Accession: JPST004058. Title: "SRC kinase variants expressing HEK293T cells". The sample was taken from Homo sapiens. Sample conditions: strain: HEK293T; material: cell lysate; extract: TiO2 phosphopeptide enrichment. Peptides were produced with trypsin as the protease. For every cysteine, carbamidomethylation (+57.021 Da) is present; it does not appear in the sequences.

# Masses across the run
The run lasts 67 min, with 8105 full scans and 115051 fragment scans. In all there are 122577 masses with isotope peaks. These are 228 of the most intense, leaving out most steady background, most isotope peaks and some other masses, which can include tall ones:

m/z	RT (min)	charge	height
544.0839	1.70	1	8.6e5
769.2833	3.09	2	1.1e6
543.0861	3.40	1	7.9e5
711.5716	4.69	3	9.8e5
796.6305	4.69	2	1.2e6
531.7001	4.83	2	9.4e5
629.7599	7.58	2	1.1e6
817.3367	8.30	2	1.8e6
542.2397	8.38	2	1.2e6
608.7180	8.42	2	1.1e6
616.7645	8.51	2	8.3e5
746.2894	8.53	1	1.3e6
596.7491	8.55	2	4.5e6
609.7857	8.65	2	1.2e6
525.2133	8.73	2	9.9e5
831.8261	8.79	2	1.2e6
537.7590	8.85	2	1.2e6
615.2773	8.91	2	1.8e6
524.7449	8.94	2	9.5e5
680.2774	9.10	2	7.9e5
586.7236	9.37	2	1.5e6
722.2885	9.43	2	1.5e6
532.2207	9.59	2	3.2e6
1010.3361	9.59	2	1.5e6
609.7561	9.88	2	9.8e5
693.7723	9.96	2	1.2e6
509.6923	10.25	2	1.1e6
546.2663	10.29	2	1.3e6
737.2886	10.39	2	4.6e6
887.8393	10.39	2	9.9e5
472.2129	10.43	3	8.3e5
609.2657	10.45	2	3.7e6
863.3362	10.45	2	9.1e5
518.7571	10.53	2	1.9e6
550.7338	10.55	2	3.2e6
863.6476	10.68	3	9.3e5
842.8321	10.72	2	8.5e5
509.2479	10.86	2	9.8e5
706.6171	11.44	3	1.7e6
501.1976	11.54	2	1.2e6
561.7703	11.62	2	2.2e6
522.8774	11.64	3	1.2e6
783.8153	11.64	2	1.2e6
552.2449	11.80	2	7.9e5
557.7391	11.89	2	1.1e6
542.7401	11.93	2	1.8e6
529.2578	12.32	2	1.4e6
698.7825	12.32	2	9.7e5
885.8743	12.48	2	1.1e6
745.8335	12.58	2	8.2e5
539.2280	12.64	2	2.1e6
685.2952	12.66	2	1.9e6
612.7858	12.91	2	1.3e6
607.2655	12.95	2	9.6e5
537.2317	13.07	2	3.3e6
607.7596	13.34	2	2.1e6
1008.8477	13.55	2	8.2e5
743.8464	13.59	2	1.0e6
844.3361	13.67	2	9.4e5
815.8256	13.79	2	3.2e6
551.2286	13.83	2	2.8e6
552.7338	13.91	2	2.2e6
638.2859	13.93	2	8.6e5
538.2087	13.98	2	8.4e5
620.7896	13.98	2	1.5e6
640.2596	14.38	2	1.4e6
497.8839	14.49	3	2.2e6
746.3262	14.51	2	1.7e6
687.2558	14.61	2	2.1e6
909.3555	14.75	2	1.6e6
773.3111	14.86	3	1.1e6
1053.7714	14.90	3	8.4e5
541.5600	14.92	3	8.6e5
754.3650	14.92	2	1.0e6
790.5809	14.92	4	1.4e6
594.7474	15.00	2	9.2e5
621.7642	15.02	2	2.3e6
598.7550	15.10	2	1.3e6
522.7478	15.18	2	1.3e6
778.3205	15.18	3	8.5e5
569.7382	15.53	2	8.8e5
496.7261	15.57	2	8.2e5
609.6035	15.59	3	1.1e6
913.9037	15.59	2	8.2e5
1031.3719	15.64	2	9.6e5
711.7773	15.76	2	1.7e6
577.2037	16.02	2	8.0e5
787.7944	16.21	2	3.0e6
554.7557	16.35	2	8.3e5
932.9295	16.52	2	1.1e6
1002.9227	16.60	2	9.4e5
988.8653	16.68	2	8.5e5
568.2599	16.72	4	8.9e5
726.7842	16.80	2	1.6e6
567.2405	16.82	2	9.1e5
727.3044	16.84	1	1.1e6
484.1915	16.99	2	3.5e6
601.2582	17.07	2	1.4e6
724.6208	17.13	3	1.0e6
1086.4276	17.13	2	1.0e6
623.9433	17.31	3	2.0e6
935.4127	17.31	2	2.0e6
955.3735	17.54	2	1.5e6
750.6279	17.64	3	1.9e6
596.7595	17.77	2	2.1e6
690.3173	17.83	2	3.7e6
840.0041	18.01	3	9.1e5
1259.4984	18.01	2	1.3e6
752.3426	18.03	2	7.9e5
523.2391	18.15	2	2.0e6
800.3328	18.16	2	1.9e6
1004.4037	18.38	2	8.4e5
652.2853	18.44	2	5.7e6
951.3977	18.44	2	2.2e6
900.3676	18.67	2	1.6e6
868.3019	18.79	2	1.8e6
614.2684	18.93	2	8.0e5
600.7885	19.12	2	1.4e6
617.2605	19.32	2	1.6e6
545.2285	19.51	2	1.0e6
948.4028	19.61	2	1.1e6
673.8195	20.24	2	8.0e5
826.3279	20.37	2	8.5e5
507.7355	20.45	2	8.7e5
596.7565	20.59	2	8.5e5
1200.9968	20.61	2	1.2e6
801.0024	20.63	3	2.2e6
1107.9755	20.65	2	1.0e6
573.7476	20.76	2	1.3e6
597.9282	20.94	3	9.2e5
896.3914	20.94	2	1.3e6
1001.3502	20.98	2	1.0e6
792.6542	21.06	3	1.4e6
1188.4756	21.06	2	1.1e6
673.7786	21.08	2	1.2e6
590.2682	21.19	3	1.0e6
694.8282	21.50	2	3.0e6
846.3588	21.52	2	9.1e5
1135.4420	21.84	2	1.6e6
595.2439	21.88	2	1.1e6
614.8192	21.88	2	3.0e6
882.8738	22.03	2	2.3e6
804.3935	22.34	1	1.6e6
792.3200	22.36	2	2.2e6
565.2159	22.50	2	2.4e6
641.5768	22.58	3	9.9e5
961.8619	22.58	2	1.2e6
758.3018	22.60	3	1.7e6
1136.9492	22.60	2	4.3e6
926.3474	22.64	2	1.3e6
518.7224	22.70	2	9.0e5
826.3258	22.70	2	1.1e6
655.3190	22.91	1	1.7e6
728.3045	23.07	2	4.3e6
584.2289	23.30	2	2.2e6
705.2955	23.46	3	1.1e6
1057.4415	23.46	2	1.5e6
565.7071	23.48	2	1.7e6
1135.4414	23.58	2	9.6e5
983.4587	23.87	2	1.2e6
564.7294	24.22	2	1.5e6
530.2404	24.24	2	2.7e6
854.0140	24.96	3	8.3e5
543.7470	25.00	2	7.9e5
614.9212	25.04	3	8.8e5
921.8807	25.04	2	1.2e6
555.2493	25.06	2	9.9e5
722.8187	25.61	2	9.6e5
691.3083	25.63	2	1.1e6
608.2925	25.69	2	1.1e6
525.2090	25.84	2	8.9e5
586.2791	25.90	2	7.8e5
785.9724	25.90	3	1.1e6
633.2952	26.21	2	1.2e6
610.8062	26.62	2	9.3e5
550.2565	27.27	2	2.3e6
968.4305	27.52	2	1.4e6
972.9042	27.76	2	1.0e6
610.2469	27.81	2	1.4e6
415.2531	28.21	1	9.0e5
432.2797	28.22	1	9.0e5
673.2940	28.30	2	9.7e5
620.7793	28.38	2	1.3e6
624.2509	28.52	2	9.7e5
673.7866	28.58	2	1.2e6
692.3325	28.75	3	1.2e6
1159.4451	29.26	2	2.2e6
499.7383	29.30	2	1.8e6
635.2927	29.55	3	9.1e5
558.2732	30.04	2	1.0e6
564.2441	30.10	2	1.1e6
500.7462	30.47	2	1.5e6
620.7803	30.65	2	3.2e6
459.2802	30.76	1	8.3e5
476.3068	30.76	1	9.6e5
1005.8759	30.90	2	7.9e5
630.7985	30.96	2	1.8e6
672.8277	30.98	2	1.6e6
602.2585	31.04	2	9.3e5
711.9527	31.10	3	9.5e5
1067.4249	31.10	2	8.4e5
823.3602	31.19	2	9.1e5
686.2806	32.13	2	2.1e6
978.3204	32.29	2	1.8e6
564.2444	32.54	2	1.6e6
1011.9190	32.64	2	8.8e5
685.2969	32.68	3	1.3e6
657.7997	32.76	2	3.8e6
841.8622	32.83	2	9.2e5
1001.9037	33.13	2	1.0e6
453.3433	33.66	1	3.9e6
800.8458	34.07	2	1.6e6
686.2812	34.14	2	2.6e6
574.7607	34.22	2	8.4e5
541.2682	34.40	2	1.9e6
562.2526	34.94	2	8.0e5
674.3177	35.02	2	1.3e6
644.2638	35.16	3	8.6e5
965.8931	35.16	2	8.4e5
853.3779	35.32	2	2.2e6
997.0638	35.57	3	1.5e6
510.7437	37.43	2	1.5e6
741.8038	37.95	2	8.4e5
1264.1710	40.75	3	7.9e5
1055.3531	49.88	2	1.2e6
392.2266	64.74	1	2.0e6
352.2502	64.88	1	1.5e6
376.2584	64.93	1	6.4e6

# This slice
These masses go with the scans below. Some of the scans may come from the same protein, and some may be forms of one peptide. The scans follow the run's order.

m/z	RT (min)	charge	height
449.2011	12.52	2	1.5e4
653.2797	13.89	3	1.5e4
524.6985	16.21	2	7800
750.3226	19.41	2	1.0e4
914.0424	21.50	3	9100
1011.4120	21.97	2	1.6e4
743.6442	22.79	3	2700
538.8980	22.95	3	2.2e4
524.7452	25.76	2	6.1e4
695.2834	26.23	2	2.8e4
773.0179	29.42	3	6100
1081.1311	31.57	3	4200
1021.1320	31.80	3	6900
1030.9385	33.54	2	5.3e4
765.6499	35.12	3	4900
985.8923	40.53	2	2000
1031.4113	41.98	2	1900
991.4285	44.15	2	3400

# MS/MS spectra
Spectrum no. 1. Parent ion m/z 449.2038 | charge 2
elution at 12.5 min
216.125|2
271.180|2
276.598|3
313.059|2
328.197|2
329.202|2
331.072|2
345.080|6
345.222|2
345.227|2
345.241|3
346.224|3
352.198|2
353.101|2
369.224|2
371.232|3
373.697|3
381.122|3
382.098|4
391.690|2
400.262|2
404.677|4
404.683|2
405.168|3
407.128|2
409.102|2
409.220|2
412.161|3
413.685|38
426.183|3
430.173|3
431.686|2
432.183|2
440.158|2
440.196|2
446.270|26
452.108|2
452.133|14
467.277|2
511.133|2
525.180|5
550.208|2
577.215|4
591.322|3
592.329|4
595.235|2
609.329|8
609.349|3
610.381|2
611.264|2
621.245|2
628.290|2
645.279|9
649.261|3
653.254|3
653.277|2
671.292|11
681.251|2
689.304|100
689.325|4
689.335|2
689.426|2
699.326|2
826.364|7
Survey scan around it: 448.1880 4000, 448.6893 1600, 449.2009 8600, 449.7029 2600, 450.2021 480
Peak annotations:
345.227 → y_3
446.270 → y_4
689.304 → y_5
826.364 → y_6
413.685 → y_6 2+
452.133 → b_3
328.197 → y_3-NH3
671.292 → y_5-H2O
404.677 → y_6-H2O 2+
405.168 → y_6-NH3 2+
440.196 → prec-H2O 2+
Possible sequences:
- AHY(ph)TLGR (confident)

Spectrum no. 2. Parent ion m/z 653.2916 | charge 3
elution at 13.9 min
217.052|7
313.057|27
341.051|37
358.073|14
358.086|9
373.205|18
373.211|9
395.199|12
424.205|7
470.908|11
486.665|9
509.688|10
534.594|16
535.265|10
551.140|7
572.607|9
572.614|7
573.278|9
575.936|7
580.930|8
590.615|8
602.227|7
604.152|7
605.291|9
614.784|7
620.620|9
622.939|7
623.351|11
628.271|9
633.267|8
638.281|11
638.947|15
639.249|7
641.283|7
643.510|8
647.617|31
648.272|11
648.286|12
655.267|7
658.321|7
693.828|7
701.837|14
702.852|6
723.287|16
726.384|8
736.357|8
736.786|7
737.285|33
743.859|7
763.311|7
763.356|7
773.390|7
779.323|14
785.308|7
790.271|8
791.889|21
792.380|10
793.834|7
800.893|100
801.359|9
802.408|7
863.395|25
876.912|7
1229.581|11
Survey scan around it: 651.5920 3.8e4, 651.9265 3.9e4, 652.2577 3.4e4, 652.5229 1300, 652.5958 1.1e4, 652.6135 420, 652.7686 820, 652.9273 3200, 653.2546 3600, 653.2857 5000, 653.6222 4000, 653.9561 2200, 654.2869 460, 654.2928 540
Peak annotations:
373.211 → y_3
623.351 → y_5
658.321 → y_11 2+
701.837 → y_12 2+
800.893 → y_14 2+
358.086 → b_2
509.688 → b_8 2+
736.786 → b_12 2+
743.859 → y_13-NH3 2+
791.889 → y_14-H2O 2+
792.380 → y_14-NH3 2+
341.051 → b_2-NH3
602.227 → b_10-NH3 2+
620.620 → prec-H3PO4 3+
647.617 → prec-NH3 3+
Possible sequences:
- Y(ph)NPTSHHTTTDHIPEK (fairly confident)

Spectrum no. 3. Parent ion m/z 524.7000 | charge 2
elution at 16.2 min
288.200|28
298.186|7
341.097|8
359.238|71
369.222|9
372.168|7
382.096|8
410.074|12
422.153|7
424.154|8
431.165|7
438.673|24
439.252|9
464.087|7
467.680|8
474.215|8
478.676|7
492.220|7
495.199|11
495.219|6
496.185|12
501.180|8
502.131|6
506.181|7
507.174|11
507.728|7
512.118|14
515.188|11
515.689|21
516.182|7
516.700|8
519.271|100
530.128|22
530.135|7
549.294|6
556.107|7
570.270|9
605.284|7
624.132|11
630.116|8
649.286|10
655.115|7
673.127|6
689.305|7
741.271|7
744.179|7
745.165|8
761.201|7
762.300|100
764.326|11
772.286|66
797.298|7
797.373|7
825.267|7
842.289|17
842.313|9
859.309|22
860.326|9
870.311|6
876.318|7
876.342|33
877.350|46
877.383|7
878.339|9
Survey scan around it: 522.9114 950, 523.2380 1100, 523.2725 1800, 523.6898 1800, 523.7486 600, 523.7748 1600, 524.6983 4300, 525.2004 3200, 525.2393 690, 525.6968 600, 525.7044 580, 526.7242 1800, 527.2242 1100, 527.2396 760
Peak annotations:
288.200 → y_2
359.238 → y_3
519.271 → y_4
762.300 → y_5
876.342 → y_6
438.673 → y_6 2+
496.185 → y_7 2+
530.128 → b_4
761.201 → b_6
859.309 → y_6-NH3
512.118 → b_4-H2O
673.127 → b_5-NH3
744.179 → b_6-NH3
502.131 → a_4
515.689 → prec-H2O 2+
516.182 → prec-NH3 2+
Possible sequences:
- GDNY(ph)CALR (confident)

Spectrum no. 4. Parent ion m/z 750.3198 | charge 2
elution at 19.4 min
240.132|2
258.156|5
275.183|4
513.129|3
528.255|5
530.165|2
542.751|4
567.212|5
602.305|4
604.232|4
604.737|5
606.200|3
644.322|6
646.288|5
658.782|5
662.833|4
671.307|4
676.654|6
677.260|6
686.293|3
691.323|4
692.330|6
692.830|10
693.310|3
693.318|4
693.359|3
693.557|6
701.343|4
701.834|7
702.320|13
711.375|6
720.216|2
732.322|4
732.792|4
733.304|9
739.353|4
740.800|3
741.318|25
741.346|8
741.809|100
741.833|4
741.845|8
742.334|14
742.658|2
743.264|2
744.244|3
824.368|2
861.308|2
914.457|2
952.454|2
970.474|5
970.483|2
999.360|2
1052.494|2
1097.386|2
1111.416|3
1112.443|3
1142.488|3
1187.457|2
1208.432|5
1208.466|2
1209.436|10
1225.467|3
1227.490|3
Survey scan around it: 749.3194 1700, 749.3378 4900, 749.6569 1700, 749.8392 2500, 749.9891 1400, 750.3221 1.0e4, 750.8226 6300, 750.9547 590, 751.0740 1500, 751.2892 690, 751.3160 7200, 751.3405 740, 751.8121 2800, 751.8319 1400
Peak annotations:
693.359 → y_5
970.474 → y_8
686.293 → y_11 2+
530.165 → b_4
1225.467 → b_10
677.260 → b_11 2+
952.454 → y_8-H2O
513.129 → b_4-NH3
1208.432 → b_10-NH3
604.232 → b_10-H2O 2+
701.343 → prec-H3PO4 2+
741.318 → prec-H2O 2+
741.809 → prec-NH3 2+
604.737 → b_10-H2O 2+ iso1
Possible sequences:
- QGTY(ph)GGYFRDQK (fairly confident)

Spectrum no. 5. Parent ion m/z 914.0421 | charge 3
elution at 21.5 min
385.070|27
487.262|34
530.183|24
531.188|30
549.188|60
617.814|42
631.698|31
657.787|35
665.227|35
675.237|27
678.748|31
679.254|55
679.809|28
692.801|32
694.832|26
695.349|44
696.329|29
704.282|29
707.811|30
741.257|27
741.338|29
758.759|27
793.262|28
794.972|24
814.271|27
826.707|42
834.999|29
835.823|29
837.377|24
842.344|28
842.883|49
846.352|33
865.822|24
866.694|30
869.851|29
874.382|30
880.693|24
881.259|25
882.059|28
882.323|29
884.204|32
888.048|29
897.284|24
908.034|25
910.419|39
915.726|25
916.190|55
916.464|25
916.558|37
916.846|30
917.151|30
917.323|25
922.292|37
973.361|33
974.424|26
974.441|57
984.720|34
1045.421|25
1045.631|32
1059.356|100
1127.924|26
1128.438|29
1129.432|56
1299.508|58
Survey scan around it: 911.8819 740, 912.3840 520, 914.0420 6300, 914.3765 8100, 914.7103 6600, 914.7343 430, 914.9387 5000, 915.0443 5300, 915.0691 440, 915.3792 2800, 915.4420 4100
Peak annotations:
549.188 → y_3
793.262 → y_5
922.292 → y_6
1059.356 → y_7
530.183 → y_7 2+
678.748 → y_10 2+
758.759 → y_11 2+
1127.924 → y_17 2+
1299.508 → y_21 2+
692.801 → b_13 2+
741.338 → b_14 2+
974.424 → b_18 2+
814.271 → y_12-NH3 2+
908.034 → prec-H2O 3+
Possible sequences:
- AAASGQPRPEMQCPAEHEEDMY(ph)R (fairly confident)

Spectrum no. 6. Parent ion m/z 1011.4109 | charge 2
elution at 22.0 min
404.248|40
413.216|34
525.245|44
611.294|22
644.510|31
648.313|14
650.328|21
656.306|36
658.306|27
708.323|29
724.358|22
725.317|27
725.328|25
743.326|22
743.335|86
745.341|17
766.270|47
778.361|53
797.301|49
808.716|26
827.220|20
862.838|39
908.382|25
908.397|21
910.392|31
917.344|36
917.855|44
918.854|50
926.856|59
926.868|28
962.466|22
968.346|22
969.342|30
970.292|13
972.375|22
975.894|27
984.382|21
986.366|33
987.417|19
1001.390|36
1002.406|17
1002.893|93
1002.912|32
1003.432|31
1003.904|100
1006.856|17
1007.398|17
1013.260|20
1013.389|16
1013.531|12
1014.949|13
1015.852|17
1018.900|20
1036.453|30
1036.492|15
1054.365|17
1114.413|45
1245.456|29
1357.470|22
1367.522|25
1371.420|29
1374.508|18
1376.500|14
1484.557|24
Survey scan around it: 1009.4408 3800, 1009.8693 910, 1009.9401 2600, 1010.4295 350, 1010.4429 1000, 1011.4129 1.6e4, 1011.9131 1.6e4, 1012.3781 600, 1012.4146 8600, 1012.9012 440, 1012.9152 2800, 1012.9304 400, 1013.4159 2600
Peak annotations:
404.248 → y_4
648.313 → y_6
908.397 → y_8
1036.453 → y_9
975.894 → y_16 2+
413.216 → b_4
656.306 → b_6
743.335 → b_7
986.366 → b_8
1114.413 → b_9
1245.456 → b_10
1374.508 → b_11
917.344 → y_15-H2O 2+
917.855 → y_15-NH3 2+
725.317 → b_7-H2O
968.346 → b_8-H2O
969.342 → b_8-NH3
1357.470 → b_11-NH3
1002.406 → prec-H2O 2+
1002.893 → prec-NH3 2+
1002.912 → prec-H2O 2+ iso1
Possible sequences:
- AVQNENSY(ph)QMEEDGSLK (confident)

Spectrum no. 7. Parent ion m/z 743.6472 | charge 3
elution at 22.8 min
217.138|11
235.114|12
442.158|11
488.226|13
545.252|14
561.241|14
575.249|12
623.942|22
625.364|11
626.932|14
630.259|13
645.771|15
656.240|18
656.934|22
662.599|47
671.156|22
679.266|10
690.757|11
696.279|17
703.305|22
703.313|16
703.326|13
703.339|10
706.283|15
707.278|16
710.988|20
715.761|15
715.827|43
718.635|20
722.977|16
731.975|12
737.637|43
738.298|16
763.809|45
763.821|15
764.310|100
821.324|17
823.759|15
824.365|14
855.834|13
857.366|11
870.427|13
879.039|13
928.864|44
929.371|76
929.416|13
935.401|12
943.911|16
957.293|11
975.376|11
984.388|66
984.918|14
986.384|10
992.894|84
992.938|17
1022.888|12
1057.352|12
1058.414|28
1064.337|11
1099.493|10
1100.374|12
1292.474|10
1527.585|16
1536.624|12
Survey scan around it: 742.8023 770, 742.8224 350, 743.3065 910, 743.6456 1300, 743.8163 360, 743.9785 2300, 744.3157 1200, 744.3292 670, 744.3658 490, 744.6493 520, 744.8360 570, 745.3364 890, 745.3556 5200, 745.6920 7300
Peak annotations:
625.364 → y_5
763.809 → y_11 2+
821.324 → y_12 2+
928.864 → y_14 2+
992.894 → y_15 2+
1058.414 → y_16 2+
703.305 → b_6
706.283 → y_10-H2O 2+
943.911 → y_15-H3PO4 2+
984.388 → y_15-NH3 2+
217.138 → a_2
710.988 → prec-H3PO4 3+
737.637 → prec-H2O 3+
929.371 → y_14 2+ iso1
Possible sequences:
- IMQNTDPHS(ph)QEY(ph)VEHLK (fairly confident)

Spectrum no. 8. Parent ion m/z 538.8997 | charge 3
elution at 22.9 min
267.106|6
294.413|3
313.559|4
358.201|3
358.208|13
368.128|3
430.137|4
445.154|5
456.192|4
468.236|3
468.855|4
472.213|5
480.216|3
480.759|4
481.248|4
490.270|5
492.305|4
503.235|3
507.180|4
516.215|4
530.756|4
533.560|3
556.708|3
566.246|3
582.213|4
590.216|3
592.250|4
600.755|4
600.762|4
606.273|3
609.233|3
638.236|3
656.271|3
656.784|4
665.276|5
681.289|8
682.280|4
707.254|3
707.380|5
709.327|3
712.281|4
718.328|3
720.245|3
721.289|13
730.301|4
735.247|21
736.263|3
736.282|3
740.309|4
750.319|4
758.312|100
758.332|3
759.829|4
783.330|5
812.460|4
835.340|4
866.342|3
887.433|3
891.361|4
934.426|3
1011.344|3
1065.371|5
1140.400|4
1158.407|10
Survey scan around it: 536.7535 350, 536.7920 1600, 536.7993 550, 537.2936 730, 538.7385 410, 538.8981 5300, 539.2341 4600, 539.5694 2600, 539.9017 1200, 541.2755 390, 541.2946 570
Peak annotations:
358.208 → y_3
835.340 → y_6
600.755 → y_9 2+
665.276 → y_10 2+
758.312 → y_12 2+
681.289 → b_6
592.250 → y_9-NH3 2+
656.271 → y_10-H2O 2+
721.289 → y_11-NH3 2+
430.137 → int(VY(ph)S)
445.154 → int(GEEE)
Possible sequences:
- VGEEEHVY(ph)SFPNK (tentative)
- VGEEEHVYS(ph)FPNK (tentative)

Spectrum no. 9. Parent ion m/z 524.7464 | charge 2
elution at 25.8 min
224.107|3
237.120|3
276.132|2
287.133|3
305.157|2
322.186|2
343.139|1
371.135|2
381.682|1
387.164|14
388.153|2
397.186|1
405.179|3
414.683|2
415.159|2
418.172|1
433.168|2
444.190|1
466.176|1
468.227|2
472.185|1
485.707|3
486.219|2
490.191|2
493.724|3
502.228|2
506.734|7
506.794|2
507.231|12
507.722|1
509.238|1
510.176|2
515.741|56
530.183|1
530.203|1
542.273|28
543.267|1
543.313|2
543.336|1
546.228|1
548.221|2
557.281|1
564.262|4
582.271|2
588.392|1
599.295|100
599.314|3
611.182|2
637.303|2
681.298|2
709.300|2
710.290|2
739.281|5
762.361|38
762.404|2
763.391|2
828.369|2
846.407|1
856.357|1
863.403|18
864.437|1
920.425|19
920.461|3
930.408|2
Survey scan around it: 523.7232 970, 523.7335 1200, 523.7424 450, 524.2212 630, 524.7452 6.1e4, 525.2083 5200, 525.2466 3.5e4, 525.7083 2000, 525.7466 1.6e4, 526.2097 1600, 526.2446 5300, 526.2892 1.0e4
Peak annotations:
322.186 → y_2
542.273 → y_4
599.295 → y_5
762.361 → y_6
381.682 → y_6 2+
863.403 → y_7
920.425 → y_8
287.133 → b_3
305.157 → y_2-NH3
468.227 → y_3-NH3
582.271 → y_5-NH3
433.168 → b_4-NH3
490.191 → b_5-NH3
546.228 → b_6-H2O
709.300 → b_7-H2O
710.290 → b_7-NH3
856.357 → b_8-H2O
515.741 → prec-H2O 2+
Possible sequences:
- QGTYGGYFR (confident)

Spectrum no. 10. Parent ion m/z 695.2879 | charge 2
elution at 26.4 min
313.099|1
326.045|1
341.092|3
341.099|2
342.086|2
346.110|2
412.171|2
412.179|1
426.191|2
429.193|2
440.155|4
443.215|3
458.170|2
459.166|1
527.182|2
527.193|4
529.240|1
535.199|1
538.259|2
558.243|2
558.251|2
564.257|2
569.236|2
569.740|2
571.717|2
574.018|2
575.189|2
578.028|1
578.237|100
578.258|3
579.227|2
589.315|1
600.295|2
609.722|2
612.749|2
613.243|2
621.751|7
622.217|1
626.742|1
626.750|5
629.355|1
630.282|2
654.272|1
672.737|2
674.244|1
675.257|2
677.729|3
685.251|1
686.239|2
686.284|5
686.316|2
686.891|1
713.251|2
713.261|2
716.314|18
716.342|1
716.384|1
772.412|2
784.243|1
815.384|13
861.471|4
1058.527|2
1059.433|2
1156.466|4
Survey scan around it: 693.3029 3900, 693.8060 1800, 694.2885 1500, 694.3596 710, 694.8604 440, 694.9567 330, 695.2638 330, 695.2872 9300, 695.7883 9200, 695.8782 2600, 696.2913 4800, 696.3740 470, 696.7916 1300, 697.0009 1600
Peak annotations:
443.215 → y_3
558.243 → y_4
716.314 → y_6
815.384 → y_7
578.237 → y_9 2+
621.751 → y_10 2+
575.189 → b_4
426.191 → y_3-NH3
569.236 → y_9-H2O 2+
612.749 → y_10-H2O 2+
613.243 → y_10-NH3 2+
686.284 → prec-H2O 2+
440.155 → int(PY(ph)V)
527.193 → int(SPY(ph)V)
713.251 → int(PY(ph)VSAD)
569.740 → y_9-H2O 2+ iso1
Possible sequences:
- FSPY(ph)VSADMHR (confident)

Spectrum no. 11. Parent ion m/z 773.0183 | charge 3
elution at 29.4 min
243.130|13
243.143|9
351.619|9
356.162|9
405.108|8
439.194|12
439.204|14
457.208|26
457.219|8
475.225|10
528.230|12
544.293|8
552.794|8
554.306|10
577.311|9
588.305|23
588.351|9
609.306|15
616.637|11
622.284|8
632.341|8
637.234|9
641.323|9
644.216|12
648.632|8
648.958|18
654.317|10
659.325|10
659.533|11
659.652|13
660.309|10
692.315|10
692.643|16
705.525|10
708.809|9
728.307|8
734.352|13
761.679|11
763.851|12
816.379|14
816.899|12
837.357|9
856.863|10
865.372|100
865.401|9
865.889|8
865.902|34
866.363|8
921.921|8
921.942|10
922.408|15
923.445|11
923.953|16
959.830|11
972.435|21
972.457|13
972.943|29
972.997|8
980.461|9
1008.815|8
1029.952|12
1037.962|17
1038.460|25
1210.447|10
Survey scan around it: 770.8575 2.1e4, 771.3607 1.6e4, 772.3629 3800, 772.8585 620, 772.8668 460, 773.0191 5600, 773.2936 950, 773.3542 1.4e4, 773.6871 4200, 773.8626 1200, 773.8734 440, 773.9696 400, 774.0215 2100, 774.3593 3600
Peak annotations:
632.341 → y_5
865.372 → y_15 2+
921.921 → y_16 2+
972.435 → y_17 2+
648.632 → y_17 3+
1037.962 → y_18 2+
243.130 → b_2
475.225 → b_4
588.305 → b_5
528.230 → y_9-NH3 2+
659.325 → y_12-H3PO4 2+
816.379 → y_15-H3PO4 2+
856.863 → y_15-NH3 2+
923.445 → y_17-H3PO4 2+
356.162 → b_3-H2O
457.208 → b_4-H2O
923.953 → y_17-H3PO4 2+ iso1
972.943 → y_17 2+ iso1
1038.460 → y_18 2+ iso1
Possible sequences:
- EIMTLGQENQTSSVS(ph)DDRVK (doubtful)
- EIMTLGQENQTSS(ph)VSDDRVK (doubtful)
- EIMTLGQENQTS(ph)SVSDDRVK (doubtful)
- EIMTLGQENQT(ph)SSVSDDRVK (doubtful)

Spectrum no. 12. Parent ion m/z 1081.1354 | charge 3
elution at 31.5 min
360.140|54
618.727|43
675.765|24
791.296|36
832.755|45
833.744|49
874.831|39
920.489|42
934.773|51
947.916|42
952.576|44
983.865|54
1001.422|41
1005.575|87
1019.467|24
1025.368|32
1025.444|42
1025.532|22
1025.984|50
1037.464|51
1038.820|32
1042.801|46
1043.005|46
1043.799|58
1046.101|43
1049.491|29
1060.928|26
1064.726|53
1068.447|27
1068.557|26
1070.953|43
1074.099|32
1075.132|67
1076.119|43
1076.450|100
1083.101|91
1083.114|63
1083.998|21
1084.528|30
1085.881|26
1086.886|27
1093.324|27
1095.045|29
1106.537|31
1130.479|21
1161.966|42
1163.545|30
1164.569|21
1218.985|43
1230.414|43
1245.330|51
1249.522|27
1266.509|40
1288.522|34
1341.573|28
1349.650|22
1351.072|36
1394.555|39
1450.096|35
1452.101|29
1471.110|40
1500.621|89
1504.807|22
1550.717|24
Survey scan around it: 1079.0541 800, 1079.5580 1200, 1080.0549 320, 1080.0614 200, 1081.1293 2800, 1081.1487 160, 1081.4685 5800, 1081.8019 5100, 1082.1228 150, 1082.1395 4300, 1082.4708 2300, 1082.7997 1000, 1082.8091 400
Peak annotations:
1049.491 → y_9
1025.444 → y_18 2+
1288.522 → y_23 2+
1450.096 → y_26 2+
1500.621 → y_27 2+
1068.447 → b_19 2+
1218.985 → b_22 2+
1075.132 → prec-H2O 3+
Possible sequences:
- QLTPPEGSS(ph)KSEQDQAENEGEDSAVLMER (doubtful)
- QLTPPEGS(ph)SKSEQDQAENEGEDSAVLMER (doubtful)
- QLTPPEGSSKS(ph)EQDQAENEGEDSAVLMER (doubtful)

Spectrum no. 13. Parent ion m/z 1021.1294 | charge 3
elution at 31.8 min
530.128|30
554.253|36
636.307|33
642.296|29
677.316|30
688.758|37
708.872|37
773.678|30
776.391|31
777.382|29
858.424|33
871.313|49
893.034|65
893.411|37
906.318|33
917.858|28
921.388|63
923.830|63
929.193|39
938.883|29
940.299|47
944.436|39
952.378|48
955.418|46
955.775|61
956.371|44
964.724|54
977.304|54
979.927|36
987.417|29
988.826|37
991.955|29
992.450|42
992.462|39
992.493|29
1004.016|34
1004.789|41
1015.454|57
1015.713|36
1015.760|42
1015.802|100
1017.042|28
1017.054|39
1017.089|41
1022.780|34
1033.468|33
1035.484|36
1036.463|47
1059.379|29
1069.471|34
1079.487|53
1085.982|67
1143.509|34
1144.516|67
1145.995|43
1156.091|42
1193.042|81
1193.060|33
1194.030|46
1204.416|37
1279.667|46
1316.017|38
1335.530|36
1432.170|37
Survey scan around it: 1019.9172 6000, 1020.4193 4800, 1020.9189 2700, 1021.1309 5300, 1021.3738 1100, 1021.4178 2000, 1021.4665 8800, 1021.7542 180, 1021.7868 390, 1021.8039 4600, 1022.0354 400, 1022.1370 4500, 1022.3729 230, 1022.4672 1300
Peak annotations:
991.955 → y_19 2+
1143.509 → y_22 2+
1193.042 → y_23 2+
677.316 → b_6
776.391 → b_7
992.462 → b_9
1079.487 → b_10
1015.454 → prec-NH3 3+
992.450 → y_19 2+ iso1
Possible sequences:
- VVDESFVDTSPTGPSSADATTS(ph)SEELPKK (doubtful)
- VVDESFVDTSPTGPSSADATTSS(ph)EELPKK (doubtful)
- VVDESFVDTSPTGPSSADATT(ph)SSEELPKK (doubtful)
- VVDESFVDTSPTGPSSADAT(ph)TSSEELPKK (doubtful)

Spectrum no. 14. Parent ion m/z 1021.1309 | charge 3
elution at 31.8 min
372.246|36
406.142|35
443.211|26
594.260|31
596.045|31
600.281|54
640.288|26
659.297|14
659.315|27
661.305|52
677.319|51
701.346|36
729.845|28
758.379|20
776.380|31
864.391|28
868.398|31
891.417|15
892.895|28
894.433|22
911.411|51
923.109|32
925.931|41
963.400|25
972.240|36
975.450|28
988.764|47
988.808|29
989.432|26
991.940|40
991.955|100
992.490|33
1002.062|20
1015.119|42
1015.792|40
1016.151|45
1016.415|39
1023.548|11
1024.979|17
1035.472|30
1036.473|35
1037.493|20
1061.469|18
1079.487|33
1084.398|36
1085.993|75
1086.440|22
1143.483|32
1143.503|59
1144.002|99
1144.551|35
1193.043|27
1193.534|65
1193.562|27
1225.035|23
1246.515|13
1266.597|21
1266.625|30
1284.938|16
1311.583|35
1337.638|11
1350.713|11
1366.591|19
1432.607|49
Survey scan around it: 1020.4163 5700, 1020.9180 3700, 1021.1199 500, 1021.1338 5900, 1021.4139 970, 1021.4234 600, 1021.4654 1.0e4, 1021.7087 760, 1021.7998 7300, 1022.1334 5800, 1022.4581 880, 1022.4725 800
Peak annotations:
600.281 → y_10 2+
864.391 → y_16 2+
892.895 → y_17 2+
991.955 → y_19 2+
1035.472 → y_20 2+
1085.993 → y_21 2+
1143.503 → y_22 2+
1193.043 → y_23 2+
1266.597 → y_24 2+
443.211 → b_4
677.319 → b_6
776.380 → b_7
891.417 → b_8
1079.487 → b_10
894.433 → y_18-H3PO4 2+
659.297 → b_6-H2O
758.379 → b_7-H2O
1061.469 → b_10-H2O
1015.119 → prec-H2O 3+
1144.002 → y_22 2+ iso1
1193.534 → y_23 2+ iso1
Possible sequences:
- VVDESFVDTSPTGPSSADATTS(ph)SEELPKK (doubtful)
- VVDESFVDTSPTGPSSADATTSS(ph)EELPKK (doubtful)
- VVDESFVDTSPTGPSSADATT(ph)SSEELPKK (doubtful)
- VVDESFVDTSPTGPSSADAT(ph)TSSEELPKK (doubtful)

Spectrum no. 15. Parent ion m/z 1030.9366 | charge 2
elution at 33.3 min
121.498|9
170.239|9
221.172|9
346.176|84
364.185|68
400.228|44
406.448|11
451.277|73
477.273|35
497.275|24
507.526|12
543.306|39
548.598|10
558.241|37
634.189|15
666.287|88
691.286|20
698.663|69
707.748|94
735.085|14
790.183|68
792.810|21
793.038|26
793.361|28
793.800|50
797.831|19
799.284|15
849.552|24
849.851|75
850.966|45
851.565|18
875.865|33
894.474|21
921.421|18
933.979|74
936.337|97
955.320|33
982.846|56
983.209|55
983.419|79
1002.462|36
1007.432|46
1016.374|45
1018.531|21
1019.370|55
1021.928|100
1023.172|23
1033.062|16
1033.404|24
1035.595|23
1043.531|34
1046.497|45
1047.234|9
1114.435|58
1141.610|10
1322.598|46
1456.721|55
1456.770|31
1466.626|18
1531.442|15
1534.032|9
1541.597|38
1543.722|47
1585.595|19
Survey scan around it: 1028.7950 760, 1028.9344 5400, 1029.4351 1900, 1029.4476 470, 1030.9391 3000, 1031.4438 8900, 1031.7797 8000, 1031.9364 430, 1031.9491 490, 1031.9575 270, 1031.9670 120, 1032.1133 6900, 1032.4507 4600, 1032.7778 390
Peak annotations:
400.228 → y_3
497.275 → y_4
1114.435 → y_9
792.810 → y_13 2+
364.185 → b_3
477.273 → b_4
1046.497 → b_9
346.176 → b_3-H2O
1466.626 → b_13-H3PO4
1021.928 → prec-H2O 2+
Possible sequences:
- ISYIPDEEVSS(ph)PS(ph)PPQR (leaning)
- ISYIPDEEVS(ph)SPS(ph)PPQR (doubtful)
- ISYIPDEEVS(ph)S(ph)PSPPQR (doubtful)

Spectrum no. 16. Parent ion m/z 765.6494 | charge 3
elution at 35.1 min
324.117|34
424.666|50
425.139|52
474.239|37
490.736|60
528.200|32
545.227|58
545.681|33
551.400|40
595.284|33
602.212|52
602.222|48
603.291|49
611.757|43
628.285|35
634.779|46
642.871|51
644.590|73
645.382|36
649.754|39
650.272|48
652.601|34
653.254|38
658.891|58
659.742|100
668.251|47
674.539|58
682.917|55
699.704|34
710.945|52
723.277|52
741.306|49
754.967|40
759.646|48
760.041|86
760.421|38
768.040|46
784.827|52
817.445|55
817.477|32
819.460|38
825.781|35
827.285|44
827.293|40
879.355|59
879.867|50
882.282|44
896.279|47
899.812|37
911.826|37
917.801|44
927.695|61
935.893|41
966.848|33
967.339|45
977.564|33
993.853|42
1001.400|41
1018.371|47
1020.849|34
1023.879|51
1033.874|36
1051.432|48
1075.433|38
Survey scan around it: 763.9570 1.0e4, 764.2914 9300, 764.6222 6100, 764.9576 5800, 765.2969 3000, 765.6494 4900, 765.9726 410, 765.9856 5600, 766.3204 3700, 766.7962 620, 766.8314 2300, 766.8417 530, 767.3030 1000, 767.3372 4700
Peak annotations:
645.382 → y_6
760.421 → y_7
817.445 → y_8
603.291 → y_11 2+
879.355 → y_15 2+
935.893 → y_16 2+
425.139 → b_4
545.681 → b_9 2+
602.222 → b_10 2+
659.742 → b_11 2+
825.781 → b_14 2+
1018.371 → b_18 2+
784.827 → y_13-NH3 2+
759.646 → prec-H2O 3+
Possible sequences:
- GHDDLGDHY(ph)LDCGDLSNALK (fairly confident)

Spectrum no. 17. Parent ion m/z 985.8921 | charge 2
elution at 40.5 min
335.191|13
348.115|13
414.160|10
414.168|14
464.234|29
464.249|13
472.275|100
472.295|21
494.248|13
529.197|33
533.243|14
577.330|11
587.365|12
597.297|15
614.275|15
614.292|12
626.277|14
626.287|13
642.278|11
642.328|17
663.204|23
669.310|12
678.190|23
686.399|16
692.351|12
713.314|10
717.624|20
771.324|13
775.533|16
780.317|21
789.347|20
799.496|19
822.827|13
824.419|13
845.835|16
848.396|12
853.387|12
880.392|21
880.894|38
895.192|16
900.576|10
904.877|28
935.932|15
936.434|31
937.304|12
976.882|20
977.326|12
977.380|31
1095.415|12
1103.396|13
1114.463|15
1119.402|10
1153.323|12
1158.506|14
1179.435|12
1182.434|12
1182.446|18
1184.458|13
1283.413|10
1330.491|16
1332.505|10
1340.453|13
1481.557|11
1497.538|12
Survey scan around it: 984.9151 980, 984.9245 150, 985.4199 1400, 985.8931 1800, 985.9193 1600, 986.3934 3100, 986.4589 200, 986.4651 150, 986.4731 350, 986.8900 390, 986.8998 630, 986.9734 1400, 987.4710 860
Peak annotations:
335.191 → y_3
464.234 → y_4
577.330 → y_5
692.351 → y_6
1095.415 → y_8
1182.434 → y_9
822.827 → y_13 2+
414.168 → b_3
529.197 → b_4
642.278 → b_5
789.347 → b_6
1119.402 → b_8
771.324 → b_6-H2O
976.882 → prec-H2O 2+
977.380 → prec-NH3 2+
Possible sequences:
- YYSDLFSY(ph)CDIESTK (confident)

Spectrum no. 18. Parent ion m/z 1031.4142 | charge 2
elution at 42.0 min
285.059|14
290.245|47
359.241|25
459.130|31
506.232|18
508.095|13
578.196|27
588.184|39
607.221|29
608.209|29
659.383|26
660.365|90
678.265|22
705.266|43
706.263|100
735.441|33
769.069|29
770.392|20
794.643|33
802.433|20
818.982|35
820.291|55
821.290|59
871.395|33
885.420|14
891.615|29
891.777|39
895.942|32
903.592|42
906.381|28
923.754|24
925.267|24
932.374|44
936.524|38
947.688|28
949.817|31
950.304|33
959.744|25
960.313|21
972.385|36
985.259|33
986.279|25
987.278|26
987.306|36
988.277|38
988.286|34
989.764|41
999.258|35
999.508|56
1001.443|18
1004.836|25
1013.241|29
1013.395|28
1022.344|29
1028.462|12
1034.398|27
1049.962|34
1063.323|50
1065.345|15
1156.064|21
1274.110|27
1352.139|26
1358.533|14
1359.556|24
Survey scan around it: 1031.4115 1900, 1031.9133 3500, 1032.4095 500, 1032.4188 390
Peak annotations:
359.241 → y_3
999.508 → y_8
459.130 → b_4
705.266 → b_6
820.291 → b_7
1063.323 → b_8
770.392 → y_6-NH3
885.420 → y_7-NH3
588.184 → b_5-H2O
Possible sequences:
- SGY(ph)AFVDY(ph)PDQNWAIR (fairly confident)

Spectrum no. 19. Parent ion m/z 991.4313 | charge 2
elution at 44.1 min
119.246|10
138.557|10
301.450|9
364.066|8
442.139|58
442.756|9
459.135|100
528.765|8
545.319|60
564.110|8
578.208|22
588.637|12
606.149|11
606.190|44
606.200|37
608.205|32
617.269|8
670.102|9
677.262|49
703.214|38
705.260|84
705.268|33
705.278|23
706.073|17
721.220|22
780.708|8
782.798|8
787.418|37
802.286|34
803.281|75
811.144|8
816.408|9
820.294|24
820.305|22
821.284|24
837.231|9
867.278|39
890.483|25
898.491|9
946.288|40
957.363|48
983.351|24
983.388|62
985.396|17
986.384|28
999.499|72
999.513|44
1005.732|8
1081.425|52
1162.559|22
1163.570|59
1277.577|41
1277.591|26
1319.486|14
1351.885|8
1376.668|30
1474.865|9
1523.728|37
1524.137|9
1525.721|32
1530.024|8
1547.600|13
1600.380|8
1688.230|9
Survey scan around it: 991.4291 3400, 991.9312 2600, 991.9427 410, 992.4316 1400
Relative to scan 18, the neutral mass is about 79.97 Da lighter. The peaks in common include scan 18's b_4, b_6, b_7 and y_8. Moved by the same mass: that scan's b_8 to 983.351.
Peak annotations:
545.319 → y_4
787.418 → y_6
999.499 → y_8
1162.559 → y_9
1277.591 → y_10
1376.668 → y_11
1523.728 → y_12
459.135 → b_4
606.200 → b_5
705.268 → b_6
820.294 → b_7
983.351 → b_8
802.286 → b_7-H2O
Possible sequences:
- SGY(ph)AFVDYPDQNWAIR (fairly confident)

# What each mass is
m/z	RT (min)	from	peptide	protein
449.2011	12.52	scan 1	AHY(ph)TLGR	PALD1
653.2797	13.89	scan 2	Y(ph)NPTSHHTTTDHIPEK	ING3
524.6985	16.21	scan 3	GDNY(ph)CALR	OTULIN
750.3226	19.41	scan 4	QGTY(ph)GGYFRDQK	EIF3CL (or a close relative)
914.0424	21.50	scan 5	AAASGQPRPEMQCPAEHEEDMY(ph)R	OTULIN
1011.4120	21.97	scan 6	AVQNENSY(ph)QMEEDGSLK	SENP5
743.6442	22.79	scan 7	IMQNTDPHS(ph)QEY(ph)VEHLK	EIF3CL (or a close relative)
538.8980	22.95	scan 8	VGEEEHVY(ph)SFPNK (site uncertain)	PXN
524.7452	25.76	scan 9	QGTYGGYFR	EIF3CL (or a close relative)
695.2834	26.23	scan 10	FSPY(ph)VSADMHR	GPS1
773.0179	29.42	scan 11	EIMTLGQENQTSSVS(ph)DDRVK (site uncertain)	SENP5
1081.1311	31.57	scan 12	QLTPPEGSS(ph)KSEQDQAENEGEDSAVLMER (site uncertain)	EIF3CL (or a close relative)
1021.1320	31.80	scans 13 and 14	VVDESFVDTSPTGPSSADATTS(ph)SEELPKK (only a guess)	POLR3H, if the peptide is right
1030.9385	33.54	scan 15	ISYIPDEEVSS(ph)PS(ph)PPQR (site uncertain)	IGF2BP2
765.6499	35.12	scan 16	GHDDLGDHY(ph)LDCGDLSNALK	GPS1
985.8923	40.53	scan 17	YYSDLFSY(ph)CDIESTK	REPS1
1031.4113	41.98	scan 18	SGY(ph)AFVDY(ph)PDQNWAIR	IGF2BP2
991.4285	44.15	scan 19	SGY(ph)AFVDYPDQNWAIR	IGF2BP2

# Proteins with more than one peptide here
- Scans 3 and 5: 2 peptides of Ubiquitin thioesterase otulin (OTULIN, Q96BN8). These scans cover residues 35-57 and 125-132 of its 352 residues.
- Scans 4, 7, 9 and 12: 4 peptides of Eukaryotic translation initiation factor 3 subunit C-like protein (EIF3CL, B5ME19). These scans cover residues 459-475, 523-551 and 879-890 of its 914 residues. Each could also come from a close relative.
- Scans 6 and 11: 2 peptides of Sentrin-specific protease 5 (SENP5, Q96HI0). These scans cover residues 393-412 and 433-449 of its 755 residues.
- Scans 10 and 16: 2 peptides of COP9 signalosome complex subunit 1 (GPS1, Q13098). These scans cover residues 164-183 and 378-388 of its 491 residues.
- Scans 15, 18 and 19: 2 peptides of Insulin-like growth factor 2 mRNA-binding protein 2 (IGF2BP2, Q9Y6M1). These scans cover residues 38-53 and 152-168 of its 599 residues.